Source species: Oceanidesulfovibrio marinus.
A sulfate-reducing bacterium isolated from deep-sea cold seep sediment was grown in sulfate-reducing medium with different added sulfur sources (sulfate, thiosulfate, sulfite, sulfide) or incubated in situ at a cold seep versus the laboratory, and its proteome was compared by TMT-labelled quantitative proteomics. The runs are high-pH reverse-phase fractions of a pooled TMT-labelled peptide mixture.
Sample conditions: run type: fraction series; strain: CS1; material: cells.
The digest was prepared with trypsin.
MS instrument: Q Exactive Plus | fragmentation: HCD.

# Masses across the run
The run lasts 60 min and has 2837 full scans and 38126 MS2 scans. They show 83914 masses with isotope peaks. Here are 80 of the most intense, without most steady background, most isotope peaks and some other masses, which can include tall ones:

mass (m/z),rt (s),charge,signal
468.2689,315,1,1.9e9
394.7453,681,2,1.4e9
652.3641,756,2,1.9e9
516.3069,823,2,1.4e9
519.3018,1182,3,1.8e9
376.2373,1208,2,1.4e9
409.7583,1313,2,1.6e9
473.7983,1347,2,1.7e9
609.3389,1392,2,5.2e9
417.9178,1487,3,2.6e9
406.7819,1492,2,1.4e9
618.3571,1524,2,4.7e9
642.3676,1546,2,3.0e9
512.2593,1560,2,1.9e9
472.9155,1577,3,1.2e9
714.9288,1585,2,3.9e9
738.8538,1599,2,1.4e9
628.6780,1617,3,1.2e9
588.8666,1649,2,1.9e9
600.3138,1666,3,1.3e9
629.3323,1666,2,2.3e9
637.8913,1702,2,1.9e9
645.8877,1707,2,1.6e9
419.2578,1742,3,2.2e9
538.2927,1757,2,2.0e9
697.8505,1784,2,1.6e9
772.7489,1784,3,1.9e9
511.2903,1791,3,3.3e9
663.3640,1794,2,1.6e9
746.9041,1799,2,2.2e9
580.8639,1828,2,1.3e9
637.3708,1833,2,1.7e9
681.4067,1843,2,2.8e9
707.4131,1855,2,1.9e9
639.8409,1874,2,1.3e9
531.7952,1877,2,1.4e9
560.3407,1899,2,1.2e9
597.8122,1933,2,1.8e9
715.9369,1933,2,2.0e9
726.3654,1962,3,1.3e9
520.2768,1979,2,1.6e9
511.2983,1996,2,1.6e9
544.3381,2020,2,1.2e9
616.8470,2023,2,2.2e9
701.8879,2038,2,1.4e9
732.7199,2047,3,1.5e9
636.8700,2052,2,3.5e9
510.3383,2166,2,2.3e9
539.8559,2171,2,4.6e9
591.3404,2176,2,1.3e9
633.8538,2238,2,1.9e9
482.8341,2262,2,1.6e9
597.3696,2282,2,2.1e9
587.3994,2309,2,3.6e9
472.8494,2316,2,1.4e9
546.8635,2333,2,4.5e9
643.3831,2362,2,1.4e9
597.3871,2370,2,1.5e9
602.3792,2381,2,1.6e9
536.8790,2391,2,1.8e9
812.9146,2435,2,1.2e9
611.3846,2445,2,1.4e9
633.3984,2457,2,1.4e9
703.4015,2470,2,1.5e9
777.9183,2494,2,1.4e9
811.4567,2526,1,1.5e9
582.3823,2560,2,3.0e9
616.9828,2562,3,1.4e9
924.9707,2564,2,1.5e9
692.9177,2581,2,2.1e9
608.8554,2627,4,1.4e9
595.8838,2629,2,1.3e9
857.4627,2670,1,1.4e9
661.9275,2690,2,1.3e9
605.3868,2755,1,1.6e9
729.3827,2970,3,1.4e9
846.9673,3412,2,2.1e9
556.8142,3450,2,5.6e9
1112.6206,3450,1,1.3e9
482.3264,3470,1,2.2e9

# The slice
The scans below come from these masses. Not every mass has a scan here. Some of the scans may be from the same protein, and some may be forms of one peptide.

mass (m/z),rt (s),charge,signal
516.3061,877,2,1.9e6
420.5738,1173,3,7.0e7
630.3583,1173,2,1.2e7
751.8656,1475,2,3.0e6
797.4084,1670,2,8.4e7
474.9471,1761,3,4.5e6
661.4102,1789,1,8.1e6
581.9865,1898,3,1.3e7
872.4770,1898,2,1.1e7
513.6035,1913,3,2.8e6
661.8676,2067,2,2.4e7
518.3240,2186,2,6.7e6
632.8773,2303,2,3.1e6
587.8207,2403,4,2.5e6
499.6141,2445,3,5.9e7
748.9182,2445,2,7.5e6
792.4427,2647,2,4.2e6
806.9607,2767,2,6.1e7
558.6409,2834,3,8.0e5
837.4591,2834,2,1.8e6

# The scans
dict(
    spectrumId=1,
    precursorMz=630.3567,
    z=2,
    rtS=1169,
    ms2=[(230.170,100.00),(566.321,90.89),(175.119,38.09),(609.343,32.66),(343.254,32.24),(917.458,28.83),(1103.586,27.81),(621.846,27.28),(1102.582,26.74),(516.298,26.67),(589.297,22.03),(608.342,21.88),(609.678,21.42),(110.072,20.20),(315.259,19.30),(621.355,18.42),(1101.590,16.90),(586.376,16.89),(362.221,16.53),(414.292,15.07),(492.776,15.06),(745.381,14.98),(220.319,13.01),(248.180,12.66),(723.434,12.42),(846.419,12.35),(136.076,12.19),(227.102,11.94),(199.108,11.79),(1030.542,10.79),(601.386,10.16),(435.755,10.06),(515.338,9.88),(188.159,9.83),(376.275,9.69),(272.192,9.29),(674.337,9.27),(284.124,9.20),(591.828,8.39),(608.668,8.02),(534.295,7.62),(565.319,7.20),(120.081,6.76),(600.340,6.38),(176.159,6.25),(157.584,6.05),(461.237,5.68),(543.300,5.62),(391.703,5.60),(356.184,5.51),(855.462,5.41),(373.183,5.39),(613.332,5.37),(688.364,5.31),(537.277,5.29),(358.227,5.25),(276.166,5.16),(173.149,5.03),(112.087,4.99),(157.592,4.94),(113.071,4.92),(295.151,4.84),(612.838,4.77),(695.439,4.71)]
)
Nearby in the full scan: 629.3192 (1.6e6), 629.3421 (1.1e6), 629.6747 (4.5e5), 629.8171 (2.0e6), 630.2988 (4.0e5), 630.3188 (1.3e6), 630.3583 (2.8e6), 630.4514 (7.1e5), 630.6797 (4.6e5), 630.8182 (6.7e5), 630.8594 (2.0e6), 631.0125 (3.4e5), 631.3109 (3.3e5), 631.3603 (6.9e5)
Fragment ions: y1 = 175.119, y2 = 276.166, y4 = 537.277, y5 = 674.337, y7 = 846.419, y8 = 917.458, b1 = 343.254, b2 = 414.292, b3 = 515.338, b4 = 586.376, b5 = 723.434, b5^2 = 362.221, b6^2 = 435.755, b7^2 = 492.776, b8^2 = 543.300, y3-NH3 = 373.183, b8-H2O^2 = 534.295, a1 = 315.259, a5 = 695.439, prec-H2O^2 = 621.355, prec-NH3^2 = 621.846, immonium H = 110.072, immonium R-NH3 = 112.087, immonium F = 120.081, tag ion = 230.170
Rank 1: [TMT6plex]-LATAHFNTR [99%]

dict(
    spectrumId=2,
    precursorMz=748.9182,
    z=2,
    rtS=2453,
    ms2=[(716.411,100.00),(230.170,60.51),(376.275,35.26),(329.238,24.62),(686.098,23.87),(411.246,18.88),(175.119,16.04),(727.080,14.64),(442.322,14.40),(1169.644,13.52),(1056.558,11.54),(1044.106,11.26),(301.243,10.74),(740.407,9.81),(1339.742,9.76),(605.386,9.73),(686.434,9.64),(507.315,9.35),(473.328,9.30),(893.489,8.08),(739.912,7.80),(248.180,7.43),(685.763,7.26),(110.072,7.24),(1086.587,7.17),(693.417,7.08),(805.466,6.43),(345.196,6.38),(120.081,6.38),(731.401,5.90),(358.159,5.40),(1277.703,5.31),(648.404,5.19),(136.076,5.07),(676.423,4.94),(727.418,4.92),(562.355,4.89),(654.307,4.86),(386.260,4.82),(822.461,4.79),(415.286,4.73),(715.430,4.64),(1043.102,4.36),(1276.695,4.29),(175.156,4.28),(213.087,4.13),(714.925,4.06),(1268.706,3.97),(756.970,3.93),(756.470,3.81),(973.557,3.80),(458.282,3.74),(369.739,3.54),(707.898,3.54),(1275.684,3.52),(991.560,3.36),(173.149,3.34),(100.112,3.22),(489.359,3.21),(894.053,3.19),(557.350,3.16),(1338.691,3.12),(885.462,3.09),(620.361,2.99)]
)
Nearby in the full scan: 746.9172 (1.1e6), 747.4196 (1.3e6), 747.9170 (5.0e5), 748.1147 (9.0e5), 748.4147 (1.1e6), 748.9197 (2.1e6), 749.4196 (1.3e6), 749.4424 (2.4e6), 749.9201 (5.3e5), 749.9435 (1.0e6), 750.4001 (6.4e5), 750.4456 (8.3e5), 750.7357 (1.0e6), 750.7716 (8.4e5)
Fragment ions: y1 = 175.119, y3 = 411.246, b1 = 345.196, b2 = 458.282, b3 = 557.350, b8 = 1086.587, prec-H2O^2 = 739.912, prec-NH3^2 = 740.407, immonium H = 110.072, tag ion = 230.170
Rank 1: [TMT6plex]-DLVTEALDHVR [90%]
Apparently also in the isolation window: [TMT6plex]-VLYAESVMK[TMT6plex], charge 2, m/z 749.44; its peaks: y1 = 376.275, b2 = 442.322, y2 = 507.315, b3 = 605.386, b4 = 676.423, y4 = 693.417, b5 = 805.466, y5 = 822.461, b7 = 991.560, y7 = 1056.558, y8 = 1169.644

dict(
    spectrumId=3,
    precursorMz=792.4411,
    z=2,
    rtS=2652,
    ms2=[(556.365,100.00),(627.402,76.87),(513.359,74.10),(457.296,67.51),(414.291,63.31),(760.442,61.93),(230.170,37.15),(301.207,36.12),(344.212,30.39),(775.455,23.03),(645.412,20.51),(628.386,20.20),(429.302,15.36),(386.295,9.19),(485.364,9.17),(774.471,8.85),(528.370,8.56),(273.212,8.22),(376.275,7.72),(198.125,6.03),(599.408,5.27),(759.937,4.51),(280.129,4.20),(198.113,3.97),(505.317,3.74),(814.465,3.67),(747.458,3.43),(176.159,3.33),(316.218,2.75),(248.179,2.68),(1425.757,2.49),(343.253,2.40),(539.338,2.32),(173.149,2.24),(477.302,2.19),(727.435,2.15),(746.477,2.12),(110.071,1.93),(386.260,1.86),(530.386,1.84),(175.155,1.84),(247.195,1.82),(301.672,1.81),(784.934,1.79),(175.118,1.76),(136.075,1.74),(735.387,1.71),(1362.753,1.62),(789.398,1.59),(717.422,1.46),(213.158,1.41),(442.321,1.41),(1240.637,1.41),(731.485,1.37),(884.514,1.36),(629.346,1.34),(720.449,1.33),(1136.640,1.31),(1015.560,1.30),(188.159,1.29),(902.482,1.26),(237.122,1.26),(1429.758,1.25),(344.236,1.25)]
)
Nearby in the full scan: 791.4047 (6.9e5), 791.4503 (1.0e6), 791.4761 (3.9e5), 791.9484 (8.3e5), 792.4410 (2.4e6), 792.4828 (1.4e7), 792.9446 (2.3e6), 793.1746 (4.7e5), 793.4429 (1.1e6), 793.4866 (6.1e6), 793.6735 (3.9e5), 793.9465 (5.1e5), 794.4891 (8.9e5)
Fragment ions: y1 = 376.275, y2 = 505.317, y4 = 731.485, y7 = 1136.640, b1 = 301.207, b5-CH4SO = 789.398, b6-CH4SO = 902.482, b7-CH4SO = 1015.560, a1 = 273.212, prec-CH4SO^2 = 760.442, tag ion = 230.170
Rank 1: [TMT6plex]-AM[Oxidation]FEELIEK[TMT6plex] [90%]

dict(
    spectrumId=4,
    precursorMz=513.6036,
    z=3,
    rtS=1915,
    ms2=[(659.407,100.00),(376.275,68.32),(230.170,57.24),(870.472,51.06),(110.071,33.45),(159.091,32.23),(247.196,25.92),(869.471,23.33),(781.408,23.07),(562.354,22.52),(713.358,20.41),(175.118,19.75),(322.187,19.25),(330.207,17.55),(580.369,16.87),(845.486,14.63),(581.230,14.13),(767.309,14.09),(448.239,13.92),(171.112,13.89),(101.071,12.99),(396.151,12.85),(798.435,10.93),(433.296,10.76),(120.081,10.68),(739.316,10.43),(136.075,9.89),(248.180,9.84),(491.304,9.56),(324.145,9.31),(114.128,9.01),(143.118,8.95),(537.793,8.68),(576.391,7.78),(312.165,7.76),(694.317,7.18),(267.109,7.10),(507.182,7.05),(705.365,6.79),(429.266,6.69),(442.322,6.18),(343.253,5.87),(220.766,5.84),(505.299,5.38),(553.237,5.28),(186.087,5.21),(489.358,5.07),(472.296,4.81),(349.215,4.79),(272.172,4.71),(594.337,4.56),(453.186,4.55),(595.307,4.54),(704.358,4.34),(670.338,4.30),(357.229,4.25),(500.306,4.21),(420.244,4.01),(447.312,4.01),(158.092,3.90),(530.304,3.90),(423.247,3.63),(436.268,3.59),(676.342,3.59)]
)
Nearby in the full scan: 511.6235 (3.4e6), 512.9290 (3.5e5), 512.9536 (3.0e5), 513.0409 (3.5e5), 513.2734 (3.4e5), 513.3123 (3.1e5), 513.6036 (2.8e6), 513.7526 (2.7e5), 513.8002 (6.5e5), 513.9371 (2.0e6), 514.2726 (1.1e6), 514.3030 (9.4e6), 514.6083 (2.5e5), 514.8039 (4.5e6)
Fragment ions: y1 = 376.275, y2 = 562.354, y3 = 659.407, y3^2 = 330.207, y4 = 845.486, y4^2 = 423.247, y9^2 = 713.358, b2 = 171.112, b6 = 694.317, y9-H2O^2 = 704.358, a2 = 143.118, int EEH = 396.151, int EHW = 453.186, immonium Q = 101.071, immonium H = 110.071, immonium W = 159.091, tag ion = 230.170
Rank 1: LGQEEHWPWK[TMT6plex] [99%]

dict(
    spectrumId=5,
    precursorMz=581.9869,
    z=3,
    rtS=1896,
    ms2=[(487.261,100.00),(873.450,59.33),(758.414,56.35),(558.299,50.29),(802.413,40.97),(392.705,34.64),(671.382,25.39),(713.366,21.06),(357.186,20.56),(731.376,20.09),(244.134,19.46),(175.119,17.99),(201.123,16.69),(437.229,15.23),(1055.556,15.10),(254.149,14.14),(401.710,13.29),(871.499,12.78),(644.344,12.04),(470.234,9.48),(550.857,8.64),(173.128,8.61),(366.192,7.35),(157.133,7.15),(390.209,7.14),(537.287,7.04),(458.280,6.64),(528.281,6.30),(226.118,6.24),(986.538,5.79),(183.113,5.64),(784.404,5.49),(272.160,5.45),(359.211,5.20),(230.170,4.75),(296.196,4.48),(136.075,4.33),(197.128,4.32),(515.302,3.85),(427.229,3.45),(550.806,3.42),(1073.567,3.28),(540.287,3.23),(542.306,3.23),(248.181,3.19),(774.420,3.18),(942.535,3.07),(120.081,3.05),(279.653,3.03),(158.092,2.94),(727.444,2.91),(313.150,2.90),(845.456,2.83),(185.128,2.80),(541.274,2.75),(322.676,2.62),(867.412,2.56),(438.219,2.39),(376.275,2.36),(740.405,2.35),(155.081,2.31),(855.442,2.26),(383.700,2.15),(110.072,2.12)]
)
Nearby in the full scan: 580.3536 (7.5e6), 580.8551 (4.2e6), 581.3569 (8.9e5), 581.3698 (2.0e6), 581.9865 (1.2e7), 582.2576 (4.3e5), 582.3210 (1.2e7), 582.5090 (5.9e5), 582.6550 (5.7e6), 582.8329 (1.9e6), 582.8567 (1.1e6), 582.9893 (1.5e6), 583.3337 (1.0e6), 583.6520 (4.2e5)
Fragment ions: y1 = 175.119, y4 = 390.209, y5 = 487.261, y5^2 = 244.134, y6 = 558.299, y6^2 = 279.653, y7 = 671.382, y8 = 758.414, y9 = 871.499, y10 = 942.535, y12^2 = 550.806, b1 = 359.211, b2 = 458.280, b3 = 515.302, b4 = 644.344, b5 = 731.376, b6 = 802.413, b7 = 873.450, b8 = 986.538, b9 = 1073.567, y1-NH3 = 158.092, y5-NH3 = 470.234, y6-H2O = 540.287, y6-NH3 = 541.274, y8-H2O = 740.405, b5-H2O = 713.366, b6-H2O = 784.404, b7-H2O = 855.442, b9-H2O = 1055.556, a6 = 774.420, a7 = 845.456, int PG = 155.081, int AI-CO = 157.133, int IS-CO = 173.128, int IS-H2O = 183.113, int AI = 185.128, int IS = 201.123, int APG = 226.118, int AIS-H2O = 254.149, int AIS = 272.160, int PGAS = 313.150, tag ion = 230.170
Rank 1: [TMT6plex]-EVGESAAISLAPGASR [99%]

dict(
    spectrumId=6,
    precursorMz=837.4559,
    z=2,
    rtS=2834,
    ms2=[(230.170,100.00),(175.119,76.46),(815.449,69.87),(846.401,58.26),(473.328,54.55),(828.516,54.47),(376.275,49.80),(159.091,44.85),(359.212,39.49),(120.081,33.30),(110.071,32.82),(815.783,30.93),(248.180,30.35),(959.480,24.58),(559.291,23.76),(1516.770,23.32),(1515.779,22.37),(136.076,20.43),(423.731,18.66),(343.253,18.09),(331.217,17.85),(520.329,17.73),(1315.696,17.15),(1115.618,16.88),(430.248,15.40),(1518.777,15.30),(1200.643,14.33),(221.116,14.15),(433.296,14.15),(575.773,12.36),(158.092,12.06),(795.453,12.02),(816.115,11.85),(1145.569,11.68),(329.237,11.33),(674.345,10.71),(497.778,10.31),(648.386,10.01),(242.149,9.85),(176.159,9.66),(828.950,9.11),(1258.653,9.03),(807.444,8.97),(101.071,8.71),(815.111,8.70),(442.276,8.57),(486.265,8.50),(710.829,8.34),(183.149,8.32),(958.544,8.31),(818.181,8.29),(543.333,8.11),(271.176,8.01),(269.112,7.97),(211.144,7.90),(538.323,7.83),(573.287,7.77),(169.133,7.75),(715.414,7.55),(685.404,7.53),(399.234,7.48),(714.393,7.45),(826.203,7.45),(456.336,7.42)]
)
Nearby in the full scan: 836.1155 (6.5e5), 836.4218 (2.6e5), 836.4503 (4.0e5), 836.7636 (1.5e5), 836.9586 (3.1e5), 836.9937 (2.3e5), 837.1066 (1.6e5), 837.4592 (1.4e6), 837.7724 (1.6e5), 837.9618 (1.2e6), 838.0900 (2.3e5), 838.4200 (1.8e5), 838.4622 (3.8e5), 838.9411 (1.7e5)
Fragment ions: y1 = 175.119, y5 = 715.414, y6 = 828.516, y9 = 1115.618, y11 = 1315.696, b1 = 359.212, b2 = 430.248, b3 = 559.291, b6 = 846.401, b7 = 959.480, b8 = 1145.569, b9 = 1258.653, y1-NH3 = 158.092, y2-NH3 = 271.176, y3-NH3 = 399.234, a1 = 331.217, prec-NH3^2 = 828.950, immonium Q = 101.071, immonium W = 159.091, tag ion = 230.170
Rank 1: [TMT6plex]-EAETADLWLQIR [99%]

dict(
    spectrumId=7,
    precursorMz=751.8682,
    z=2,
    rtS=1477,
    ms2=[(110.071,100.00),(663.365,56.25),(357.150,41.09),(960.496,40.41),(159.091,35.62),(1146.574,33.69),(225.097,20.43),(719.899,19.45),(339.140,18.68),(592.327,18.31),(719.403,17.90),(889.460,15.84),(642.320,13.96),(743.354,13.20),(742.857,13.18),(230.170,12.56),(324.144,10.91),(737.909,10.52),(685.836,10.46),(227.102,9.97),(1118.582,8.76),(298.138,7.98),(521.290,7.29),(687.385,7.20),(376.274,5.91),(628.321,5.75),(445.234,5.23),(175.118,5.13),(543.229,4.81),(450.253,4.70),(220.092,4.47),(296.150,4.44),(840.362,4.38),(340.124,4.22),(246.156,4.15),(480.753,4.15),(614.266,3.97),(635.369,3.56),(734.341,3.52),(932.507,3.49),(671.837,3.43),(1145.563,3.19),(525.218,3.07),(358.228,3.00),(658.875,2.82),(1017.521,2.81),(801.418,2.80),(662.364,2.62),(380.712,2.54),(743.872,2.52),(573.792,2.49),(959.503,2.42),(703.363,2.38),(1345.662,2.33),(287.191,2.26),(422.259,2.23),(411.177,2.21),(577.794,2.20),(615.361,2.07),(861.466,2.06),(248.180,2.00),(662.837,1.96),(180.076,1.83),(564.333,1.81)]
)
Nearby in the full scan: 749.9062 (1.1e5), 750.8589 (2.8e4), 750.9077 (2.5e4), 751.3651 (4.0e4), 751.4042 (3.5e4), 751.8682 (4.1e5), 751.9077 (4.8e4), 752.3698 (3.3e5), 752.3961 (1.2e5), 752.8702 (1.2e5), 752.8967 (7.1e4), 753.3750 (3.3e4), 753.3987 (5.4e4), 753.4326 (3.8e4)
Fragment ions: y2 = 220.092, y3 = 357.150, y4 = 543.229, y5 = 614.266, y7 = 840.362, b1 = 287.191, b2 = 450.253, b3 = 521.290, b4 = 592.327, b5 = 663.365, b7 = 889.460, b8 = 960.496, b9 = 1146.574, b10^2 = 642.320, b11^2 = 685.836, y3-H2O = 339.140, y3-NH3 = 340.124, y4-H2O = 525.218, a2 = 422.259, a4 = 564.333, a5 = 635.369, a7 = 861.466, a8 = 932.507, a9 = 1118.582, prec-H2O^2 = 742.857, prec-NH3^2 = 743.354, int HS = 225.097, int PE = 227.102, int WH-CO = 296.150, int APE = 298.138, int WH = 324.144, int WHS = 411.177, immonium H = 110.071, immonium W = 159.091, tag ion = 230.170
Rank 1: [TMT6plex]-GYAAAPEAWHSN [99%]

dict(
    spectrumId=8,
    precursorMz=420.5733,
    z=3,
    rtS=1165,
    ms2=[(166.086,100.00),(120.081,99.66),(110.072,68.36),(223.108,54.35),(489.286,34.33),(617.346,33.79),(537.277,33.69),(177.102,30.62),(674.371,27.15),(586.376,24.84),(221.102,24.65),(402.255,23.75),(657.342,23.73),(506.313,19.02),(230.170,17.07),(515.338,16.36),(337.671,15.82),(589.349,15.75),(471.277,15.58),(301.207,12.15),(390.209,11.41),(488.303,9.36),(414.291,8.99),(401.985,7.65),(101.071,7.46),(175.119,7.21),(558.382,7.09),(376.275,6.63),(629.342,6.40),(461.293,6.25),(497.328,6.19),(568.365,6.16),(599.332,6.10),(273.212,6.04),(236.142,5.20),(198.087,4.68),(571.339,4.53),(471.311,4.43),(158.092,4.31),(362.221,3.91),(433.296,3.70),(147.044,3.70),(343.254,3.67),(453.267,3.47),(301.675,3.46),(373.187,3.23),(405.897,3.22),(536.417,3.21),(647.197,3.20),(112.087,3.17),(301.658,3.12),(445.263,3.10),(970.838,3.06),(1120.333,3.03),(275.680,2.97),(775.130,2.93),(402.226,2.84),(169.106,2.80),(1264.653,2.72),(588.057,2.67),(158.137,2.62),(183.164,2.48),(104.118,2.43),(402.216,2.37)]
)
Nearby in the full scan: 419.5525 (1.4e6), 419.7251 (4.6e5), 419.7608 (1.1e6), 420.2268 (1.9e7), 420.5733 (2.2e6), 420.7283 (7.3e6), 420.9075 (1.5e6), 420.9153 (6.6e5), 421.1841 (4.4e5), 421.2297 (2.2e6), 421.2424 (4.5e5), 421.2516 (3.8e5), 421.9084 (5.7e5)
Same neutral mass as scan 1, in a different charge state and at about the same time. Recurring here: scan 1's b1, b2, b3, b4, b5^2, y1 and y4.
Fragment ions: y1 = 175.119, y3 = 390.209, y4 = 537.277, y5^2 = 337.671, y6^2 = 373.187, b1 = 343.254, b2 = 414.291, b3 = 515.338, b4 = 586.376, b5^2 = 362.221, y1-NH3 = 158.092, b3-H2O = 497.328, b4-H2O = 568.365, a4 = 558.382, immonium H = 110.072, immonium R-NH3 = 112.087, immonium F = 120.081, tag ion = 230.170
Rank 1: [TMT6plex]-LATAHFNTR [99%]

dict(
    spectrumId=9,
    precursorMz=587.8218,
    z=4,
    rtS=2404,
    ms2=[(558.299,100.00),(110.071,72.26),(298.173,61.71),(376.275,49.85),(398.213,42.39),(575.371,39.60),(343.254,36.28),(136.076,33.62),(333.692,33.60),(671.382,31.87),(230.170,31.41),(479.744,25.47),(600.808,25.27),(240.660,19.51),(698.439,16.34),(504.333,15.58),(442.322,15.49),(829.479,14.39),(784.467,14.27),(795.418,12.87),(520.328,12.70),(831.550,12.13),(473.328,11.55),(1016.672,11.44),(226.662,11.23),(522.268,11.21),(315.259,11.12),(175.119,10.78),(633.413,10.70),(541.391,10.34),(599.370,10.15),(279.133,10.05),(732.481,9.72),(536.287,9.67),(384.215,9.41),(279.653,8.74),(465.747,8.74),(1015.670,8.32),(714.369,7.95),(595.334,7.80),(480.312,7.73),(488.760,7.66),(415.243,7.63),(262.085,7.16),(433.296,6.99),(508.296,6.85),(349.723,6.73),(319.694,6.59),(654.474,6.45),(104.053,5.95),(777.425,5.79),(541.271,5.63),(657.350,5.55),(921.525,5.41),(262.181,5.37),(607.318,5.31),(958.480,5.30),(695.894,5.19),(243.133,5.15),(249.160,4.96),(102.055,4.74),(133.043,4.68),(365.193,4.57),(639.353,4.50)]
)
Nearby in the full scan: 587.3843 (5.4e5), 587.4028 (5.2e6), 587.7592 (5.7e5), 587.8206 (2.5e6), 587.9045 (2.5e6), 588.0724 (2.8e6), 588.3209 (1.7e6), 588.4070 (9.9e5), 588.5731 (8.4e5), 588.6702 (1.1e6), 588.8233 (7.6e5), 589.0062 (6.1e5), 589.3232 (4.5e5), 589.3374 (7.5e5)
Fragment ions: y1 = 175.119, y5 = 558.299, y5^2 = 279.653, y6 = 671.382, y7 = 784.467, y8 = 921.525, y11^2 = 639.353, y12^2 = 695.894, y13^2 = 777.425, b1 = 343.254, b2 = 480.312, b2^2 = 240.660, b3 = 595.334, b3^2 = 298.173, b4^2 = 333.692, b5 = 795.418, b5^2 = 398.213, b6 = 958.480, b6^2 = 479.744, b7^2 = 536.287, b8^2 = 600.808, b9^2 = 657.350, b10^2 = 714.369, b11^3 = 522.268, y5-NH3 = 541.271, a1 = 315.259, int LE = 243.133, int LNH = 365.193, immonium E = 102.055, immonium H = 110.071, immonium Y = 136.076, tag ion = 230.170
Rank 1: [TMT6plex]-IHDAEYLELNHLIPASQR [99%]
Apparently also in the isolation window: [TMT6plex]-IVVLSGK[TMT6plex], charge 2, m/z 587.40; its peaks: y1 = 376.275, y2 = 433.296, b2 = 442.322, y3 = 520.328, b3 = 541.391, y4 = 633.413, b4 = 654.474, y5 = 732.481, y6 = 831.550

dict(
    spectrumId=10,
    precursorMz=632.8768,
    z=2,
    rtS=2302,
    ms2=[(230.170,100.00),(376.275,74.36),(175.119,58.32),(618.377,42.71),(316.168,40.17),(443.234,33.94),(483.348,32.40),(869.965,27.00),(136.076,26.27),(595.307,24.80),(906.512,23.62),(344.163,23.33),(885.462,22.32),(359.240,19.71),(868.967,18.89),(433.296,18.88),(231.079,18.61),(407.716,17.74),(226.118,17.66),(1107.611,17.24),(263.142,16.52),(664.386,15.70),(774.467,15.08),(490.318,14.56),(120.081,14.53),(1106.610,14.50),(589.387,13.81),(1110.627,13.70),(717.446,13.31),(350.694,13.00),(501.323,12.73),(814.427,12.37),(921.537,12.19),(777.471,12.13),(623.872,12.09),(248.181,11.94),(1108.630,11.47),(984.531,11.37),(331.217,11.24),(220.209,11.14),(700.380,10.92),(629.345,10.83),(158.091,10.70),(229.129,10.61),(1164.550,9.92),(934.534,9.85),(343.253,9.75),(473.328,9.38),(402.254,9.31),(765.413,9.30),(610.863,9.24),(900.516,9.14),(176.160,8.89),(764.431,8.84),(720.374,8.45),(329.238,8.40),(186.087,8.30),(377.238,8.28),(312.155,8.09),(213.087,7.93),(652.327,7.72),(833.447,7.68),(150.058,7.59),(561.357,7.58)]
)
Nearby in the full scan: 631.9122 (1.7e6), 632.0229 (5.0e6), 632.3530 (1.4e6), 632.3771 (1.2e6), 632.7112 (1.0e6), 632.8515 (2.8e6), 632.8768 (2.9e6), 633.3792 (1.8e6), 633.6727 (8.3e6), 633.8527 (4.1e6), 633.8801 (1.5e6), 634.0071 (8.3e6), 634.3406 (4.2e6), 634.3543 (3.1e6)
Fragment ions: y1 = 175.119, y3 = 359.240, y6 = 764.431, y8 = 934.534, b1 = 331.217, b2 = 402.254, b3 = 501.323, b4 = 664.386, b5 = 777.471, b6 = 906.512, y1-NH3 = 158.091, y2-NH3 = 229.129, a3 = 473.328, prec-H2O^2 = 623.872, immonium Y = 136.076, tag ion = 230.170
Rank 1: [TMT6plex]-TAVYLELAR [99%]

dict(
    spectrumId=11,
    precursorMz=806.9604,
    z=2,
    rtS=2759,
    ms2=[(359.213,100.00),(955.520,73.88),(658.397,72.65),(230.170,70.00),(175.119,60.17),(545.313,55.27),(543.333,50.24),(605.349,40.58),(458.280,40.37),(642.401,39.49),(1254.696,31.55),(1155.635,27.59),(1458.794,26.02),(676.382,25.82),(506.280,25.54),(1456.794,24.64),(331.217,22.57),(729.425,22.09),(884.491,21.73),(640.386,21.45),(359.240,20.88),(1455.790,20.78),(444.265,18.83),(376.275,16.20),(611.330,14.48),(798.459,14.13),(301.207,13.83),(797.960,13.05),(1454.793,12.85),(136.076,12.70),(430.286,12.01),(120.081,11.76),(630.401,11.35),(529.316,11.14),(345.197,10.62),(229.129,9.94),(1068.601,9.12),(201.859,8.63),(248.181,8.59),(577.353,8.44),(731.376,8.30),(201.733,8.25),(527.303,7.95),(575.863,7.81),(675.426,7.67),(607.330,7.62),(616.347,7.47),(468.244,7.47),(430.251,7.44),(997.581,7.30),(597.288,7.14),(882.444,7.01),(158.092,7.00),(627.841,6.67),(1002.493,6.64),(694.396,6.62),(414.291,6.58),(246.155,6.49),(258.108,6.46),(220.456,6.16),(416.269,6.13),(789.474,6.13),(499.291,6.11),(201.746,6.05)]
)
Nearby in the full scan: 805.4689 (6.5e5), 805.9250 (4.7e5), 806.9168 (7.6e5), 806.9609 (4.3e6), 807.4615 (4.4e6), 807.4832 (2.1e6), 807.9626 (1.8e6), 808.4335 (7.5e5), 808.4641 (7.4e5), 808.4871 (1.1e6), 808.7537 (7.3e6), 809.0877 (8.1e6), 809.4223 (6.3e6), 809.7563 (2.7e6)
Fragment ions: y1 = 175.119, y2 = 246.155, y3 = 359.240, y5 = 616.347, y6 = 729.425, y8 = 955.520, y9 = 1068.601, y10 = 1155.635, b1 = 359.213, b2 = 458.280, b3 = 545.313, b4 = 658.397, b6 = 884.491, b7 = 997.581, y1-NH3 = 158.092, y2-NH3 = 229.129, b3-H2O = 527.303, b4-H2O = 640.386, a1 = 331.217, a2 = 430.286, a4 = 630.401, prec-H2O^2 = 797.960, int QE = 258.108, int PELQ = 468.244, int PELQE = 597.288, tag ion = 230.170, prec-H2O^2 M+1 = 798.459
Rank 1: [TMT6plex]-EVSIPELQEIAR [99%]

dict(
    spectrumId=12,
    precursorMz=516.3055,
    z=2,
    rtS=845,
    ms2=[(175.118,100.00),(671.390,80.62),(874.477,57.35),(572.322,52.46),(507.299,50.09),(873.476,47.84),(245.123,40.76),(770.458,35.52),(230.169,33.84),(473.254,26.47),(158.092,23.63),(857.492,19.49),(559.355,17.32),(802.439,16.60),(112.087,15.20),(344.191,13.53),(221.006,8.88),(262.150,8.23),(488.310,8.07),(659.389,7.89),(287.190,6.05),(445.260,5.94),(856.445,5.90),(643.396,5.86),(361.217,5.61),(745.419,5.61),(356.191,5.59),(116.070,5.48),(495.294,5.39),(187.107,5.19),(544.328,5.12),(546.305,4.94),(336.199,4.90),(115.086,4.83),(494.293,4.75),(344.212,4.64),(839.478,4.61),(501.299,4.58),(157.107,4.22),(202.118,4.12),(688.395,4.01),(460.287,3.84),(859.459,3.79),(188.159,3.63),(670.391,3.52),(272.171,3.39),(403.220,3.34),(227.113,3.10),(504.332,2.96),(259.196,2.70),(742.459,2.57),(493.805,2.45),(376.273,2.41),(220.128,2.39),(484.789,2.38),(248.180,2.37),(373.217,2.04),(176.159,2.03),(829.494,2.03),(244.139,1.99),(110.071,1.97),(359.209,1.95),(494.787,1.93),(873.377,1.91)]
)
Fragment ions: y1 = 175.118, y2 = 262.150, y3 = 361.217, y4 = 460.287, y5 = 559.355, y6 = 688.395, y7 = 745.419, b1 = 287.190, b2 = 344.212, b3 = 473.254, b4 = 572.322, b5 = 671.390, b6 = 770.458, b7 = 857.492, y1-H2O = 157.107, y1-NH3 = 158.092, y2-H2O = 244.139, y2-NH3 = 245.123, y3-NH3 = 344.191, y6-H2O = 670.391, b7-H2O = 839.478, a1 = 259.196, a3 = 445.260, a4 = 544.328, a5 = 643.396, a6 = 742.459, a7 = 829.494, prec-H2O^2 = 507.299, int VS = 187.107, immonium R-NH3 = 112.087, tag ion = 230.169
Rank 1: [TMT6plex]-GGEVVVSR [99%]

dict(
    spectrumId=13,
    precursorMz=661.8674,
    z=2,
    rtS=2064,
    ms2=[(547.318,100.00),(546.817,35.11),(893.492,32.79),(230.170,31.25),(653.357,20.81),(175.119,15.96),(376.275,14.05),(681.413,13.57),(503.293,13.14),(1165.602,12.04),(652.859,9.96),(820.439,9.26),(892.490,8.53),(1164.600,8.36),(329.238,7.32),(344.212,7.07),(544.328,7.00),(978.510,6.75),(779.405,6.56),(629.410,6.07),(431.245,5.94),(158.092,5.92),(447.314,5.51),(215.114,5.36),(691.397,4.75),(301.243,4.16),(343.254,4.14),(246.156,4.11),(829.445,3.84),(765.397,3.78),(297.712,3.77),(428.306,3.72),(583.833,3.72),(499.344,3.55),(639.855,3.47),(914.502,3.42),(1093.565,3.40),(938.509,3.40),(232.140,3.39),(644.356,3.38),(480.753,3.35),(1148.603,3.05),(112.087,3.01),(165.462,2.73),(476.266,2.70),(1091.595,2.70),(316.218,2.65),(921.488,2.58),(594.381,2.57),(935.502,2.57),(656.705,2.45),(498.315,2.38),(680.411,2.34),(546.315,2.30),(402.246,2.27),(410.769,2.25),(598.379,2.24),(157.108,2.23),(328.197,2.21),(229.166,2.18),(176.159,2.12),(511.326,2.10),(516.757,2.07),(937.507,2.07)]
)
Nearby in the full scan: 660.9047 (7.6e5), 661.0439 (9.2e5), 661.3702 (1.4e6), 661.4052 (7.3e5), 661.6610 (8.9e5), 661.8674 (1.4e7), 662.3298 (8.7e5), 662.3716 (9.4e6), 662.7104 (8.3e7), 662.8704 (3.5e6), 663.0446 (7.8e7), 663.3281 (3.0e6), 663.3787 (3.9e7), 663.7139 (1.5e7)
Fragment ions: y1 = 175.119, y2 = 232.140, y4 = 402.246, y5 = 503.293, y7 = 779.405, y8 = 892.490, b1 = 344.212, b2 = 431.245, b3 = 544.328, b4 = 691.397, b5 = 820.439, b6 = 921.488, b7 = 978.510, b8 = 1091.595, y1-H2O = 157.108, y1-NH3 = 158.092, y2-NH3 = 215.114, y3-NH3 = 328.197, a1 = 316.218, a6 = 893.492, prec-H2O^2 = 652.859, prec-NH3^2 = 653.357, immonium R-NH3 = 112.087, tag ion = 230.170
Rank 1: [TMT6plex]-NSIFETGLGR [99%]

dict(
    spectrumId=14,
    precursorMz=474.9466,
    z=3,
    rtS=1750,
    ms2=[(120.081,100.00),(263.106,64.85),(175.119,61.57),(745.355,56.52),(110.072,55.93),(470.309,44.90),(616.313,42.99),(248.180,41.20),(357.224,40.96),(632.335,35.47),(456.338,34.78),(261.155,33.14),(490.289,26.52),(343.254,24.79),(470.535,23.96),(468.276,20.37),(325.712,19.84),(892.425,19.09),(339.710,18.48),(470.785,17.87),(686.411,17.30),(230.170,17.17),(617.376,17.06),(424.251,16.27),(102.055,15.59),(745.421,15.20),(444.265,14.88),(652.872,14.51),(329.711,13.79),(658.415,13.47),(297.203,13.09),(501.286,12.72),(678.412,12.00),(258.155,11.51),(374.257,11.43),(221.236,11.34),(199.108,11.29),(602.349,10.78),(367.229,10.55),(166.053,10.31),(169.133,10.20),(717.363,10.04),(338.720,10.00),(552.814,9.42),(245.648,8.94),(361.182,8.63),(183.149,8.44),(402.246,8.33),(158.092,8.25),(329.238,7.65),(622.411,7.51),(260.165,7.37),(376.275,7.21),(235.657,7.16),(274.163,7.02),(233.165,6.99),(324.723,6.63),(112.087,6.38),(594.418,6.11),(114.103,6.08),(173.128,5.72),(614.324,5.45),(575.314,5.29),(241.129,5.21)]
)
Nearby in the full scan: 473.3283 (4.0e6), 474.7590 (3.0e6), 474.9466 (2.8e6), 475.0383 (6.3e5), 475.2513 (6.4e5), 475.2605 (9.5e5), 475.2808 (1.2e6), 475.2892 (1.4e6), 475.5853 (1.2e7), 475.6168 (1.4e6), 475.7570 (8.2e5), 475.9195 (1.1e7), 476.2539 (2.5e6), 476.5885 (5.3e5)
Fragment ions: y1 = 175.119, y3 = 361.182, y5 = 575.314, y6 = 632.335, y7 = 745.421, b1 = 367.229, b2 = 468.276, b4 = 678.412, b4^2 = 339.710, y1-NH3 = 158.092, y6-H2O = 614.324, b3-H2O^2 = 274.163, immonium H = 110.072, immonium R-NH3 = 112.087, tag ion = 230.170
Rank 1: [TMT6plex]-HTPLLGTLADR [99%]

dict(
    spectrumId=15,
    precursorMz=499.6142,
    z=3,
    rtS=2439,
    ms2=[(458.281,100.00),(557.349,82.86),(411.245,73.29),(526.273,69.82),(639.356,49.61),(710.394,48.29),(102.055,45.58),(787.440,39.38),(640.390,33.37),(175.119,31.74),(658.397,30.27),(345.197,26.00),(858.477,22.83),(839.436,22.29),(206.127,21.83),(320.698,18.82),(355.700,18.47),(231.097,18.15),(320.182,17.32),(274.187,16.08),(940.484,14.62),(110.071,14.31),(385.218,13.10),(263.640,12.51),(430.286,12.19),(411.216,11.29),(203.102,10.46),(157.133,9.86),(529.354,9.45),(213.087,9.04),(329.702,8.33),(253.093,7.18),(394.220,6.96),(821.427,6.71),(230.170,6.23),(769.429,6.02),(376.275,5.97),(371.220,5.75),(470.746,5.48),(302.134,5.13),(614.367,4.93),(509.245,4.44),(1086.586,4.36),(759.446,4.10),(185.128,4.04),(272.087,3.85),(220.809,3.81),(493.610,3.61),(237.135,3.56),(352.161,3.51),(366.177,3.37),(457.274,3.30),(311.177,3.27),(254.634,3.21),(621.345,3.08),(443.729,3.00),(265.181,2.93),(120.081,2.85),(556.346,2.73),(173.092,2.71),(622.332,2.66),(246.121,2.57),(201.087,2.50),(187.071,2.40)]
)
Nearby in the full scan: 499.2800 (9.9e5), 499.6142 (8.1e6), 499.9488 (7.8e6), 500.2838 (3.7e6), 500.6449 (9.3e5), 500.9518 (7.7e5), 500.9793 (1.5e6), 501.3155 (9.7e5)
The same neutral mass as scan 2, in a different charge state and at about the same time. Recurring here: that scan's b1, b2, b3, b8, y1 and y3.
Fragment ions: y1 = 175.119, y2 = 274.187, y3 = 411.245, y3^2 = 206.127, y4 = 526.273, y4^2 = 263.640, y5 = 639.356, y5^2 = 320.182, y6 = 710.394, y6^2 = 355.700, y7 = 839.436, y8 = 940.484, y8^2 = 470.746, b1 = 345.197, b2 = 458.281, b3 = 557.349, b4 = 658.397, b5 = 787.440, b6 = 858.477, b8 = 1086.586, y3-NH3 = 394.220, y4-NH3 = 509.245, y4-H2O^2 = 254.634, y5-H2O = 621.345, y5-NH3 = 622.332, y5-H2O^2 = 311.177, y7-H2O = 821.427, y7-H2O^2 = 411.216, b4-H2O = 640.390, b5-H2O = 769.429, a2 = 430.286, a3 = 529.354, a5 = 759.446, prec-H2O^3 = 493.610, int AL-CO = 157.133, int EA-CO = 173.092, int AL = 185.128, int EA = 201.087, int TE-CO = 203.102, int TE-H2O = 213.087, int TE = 231.097, int HV = 237.135, int DH = 253.093, int TEA = 302.134, int DHV = 352.161, int LDH = 366.177, immonium E = 102.055, immonium H = 110.071, tag ion = 230.170
Rank 1: [TMT6plex]-DLVTEALDHVR [99%]

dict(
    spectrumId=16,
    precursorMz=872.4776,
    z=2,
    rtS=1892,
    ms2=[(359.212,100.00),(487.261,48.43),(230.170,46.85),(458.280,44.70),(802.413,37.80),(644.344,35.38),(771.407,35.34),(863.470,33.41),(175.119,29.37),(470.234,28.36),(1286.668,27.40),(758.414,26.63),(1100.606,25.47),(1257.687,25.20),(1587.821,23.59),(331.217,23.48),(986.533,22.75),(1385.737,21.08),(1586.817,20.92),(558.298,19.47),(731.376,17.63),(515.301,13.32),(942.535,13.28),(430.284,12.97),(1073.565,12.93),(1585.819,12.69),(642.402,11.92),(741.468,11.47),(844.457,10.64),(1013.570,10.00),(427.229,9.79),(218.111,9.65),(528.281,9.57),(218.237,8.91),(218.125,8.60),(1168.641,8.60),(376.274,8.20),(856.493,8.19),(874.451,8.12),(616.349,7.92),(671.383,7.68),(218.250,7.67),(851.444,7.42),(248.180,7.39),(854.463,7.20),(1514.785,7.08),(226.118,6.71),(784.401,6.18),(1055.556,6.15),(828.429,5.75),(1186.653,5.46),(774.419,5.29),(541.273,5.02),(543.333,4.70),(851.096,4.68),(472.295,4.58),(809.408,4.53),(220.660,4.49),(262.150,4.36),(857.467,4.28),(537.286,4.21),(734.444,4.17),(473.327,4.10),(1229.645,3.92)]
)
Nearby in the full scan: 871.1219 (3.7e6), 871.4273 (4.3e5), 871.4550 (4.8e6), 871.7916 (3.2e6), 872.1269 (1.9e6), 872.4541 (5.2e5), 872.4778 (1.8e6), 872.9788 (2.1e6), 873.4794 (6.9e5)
The same neutral mass as scan 5, at another charge and at about the same time. The peaks in common include that scan's b8, b9, y1, y5, y6, y7, y8 and y10.
Fragment ions: y1 = 175.119, y2 = 262.150, y5 = 487.261, y6 = 558.298, y7 = 671.383, y8 = 758.414, y10 = 942.535, y11 = 1013.570, y12 = 1100.606, y13 = 1229.645, y14 = 1286.668, y15 = 1385.737, b1 = 359.212, b2 = 458.280, b3 = 515.301, b4 = 644.344, b5 = 731.376, b6 = 802.413, b8 = 986.533, b9 = 1073.565, b10 = 1186.653, b11 = 1257.687, y5-NH3 = 470.234, y6-NH3 = 541.273, b6-H2O = 784.401, b9-H2O = 1055.556, b10-H2O = 1168.641, a1 = 331.217, a2 = 430.284, a4 = 616.349, a6 = 774.419, prec-H2O^2 = 863.470, int APG = 226.118, tag ion = 230.170
Rank 1: [TMT6plex]-EVGESAAISLAPGASR [99%]

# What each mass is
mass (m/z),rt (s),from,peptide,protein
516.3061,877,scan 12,[TMT6plex]-GGEVVVSR,selA
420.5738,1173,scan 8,[TMT6plex]-LATAHFNTR,murE
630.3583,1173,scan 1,[TMT6plex]-LATAHFNTR,murE
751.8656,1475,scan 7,[TMT6plex]-GYAAAPEAWHSN,Molybdopterin oxidoreductase (A0ABX6NBL4)
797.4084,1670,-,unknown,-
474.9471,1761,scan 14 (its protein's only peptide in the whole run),[TMT6plex]-HTPLLGTLADR,Polysaccharide biosynthesis protein (A0ABX6NGF5) (rests on one peptide)
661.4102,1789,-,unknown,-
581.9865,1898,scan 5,[TMT6plex]-EVGESAAISLAPGASR,selA
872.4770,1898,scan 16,[TMT6plex]-EVGESAAISLAPGASR,selA
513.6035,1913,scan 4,LGQEEHWPWK[TMT6plex],Molybdopterin oxidoreductase (A0ABX6NBL4)
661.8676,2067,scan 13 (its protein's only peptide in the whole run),[TMT6plex]-NSIFETGLGR,DUF3179 domain-containing protein (A0ABX6ND27) (rests on one peptide)
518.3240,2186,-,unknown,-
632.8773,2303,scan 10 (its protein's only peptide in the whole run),[TMT6plex]-TAVYLELAR,priA (rests on one peptide)
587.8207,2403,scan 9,[TMT6plex]-IHDAEYLELNHLIPASQR,Molybdopterin oxidoreductase (A0ABX6NBL4)
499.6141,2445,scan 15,[TMT6plex]-DLVTEALDHVR,selA
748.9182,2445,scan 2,[TMT6plex]-DLVTEALDHVR,selA
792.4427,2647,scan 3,[TMT6plex]-AM[Oxidation]FEELIEK[TMT6plex],murE
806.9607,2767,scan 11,[TMT6plex]-EVSIPELQEIAR,selA
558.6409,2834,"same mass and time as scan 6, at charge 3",[TMT6plex]-EAETADLWLQIR,Molybdopterin oxidoreductase (A0ABX6NBL4)
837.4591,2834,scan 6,[TMT6plex]-EAETADLWLQIR,Molybdopterin oxidoreductase (A0ABX6NBL4)

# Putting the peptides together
- Scans 1, 3 and 8: 2 peptides of UDP-N-acetylmuramoyl-L-alanyl-D-glutamate--2,6-diaminopimelate ligase (murE, A0ABX6NE43). These scans cover residues 4-12 and 90-98 of its 497 residues.
- Scans 2, 5, 11, 12, 15 and 16: 4 peptides of L-seryl-tRNA(Sec) selenium transferase (selA, A0ABX6NFL0). These scans cover residues 37-47, 168-175, 239-250 and 379-394 of its 470 residues.
- Scans 4, 6, 7 and 9: 4 peptides of Molybdopterin oxidoreductase (E8L03_03125, A0ABX6NBL4). These scans cover residues 201-212, 333-350, 380-391 and 503-512 of its 732 residues.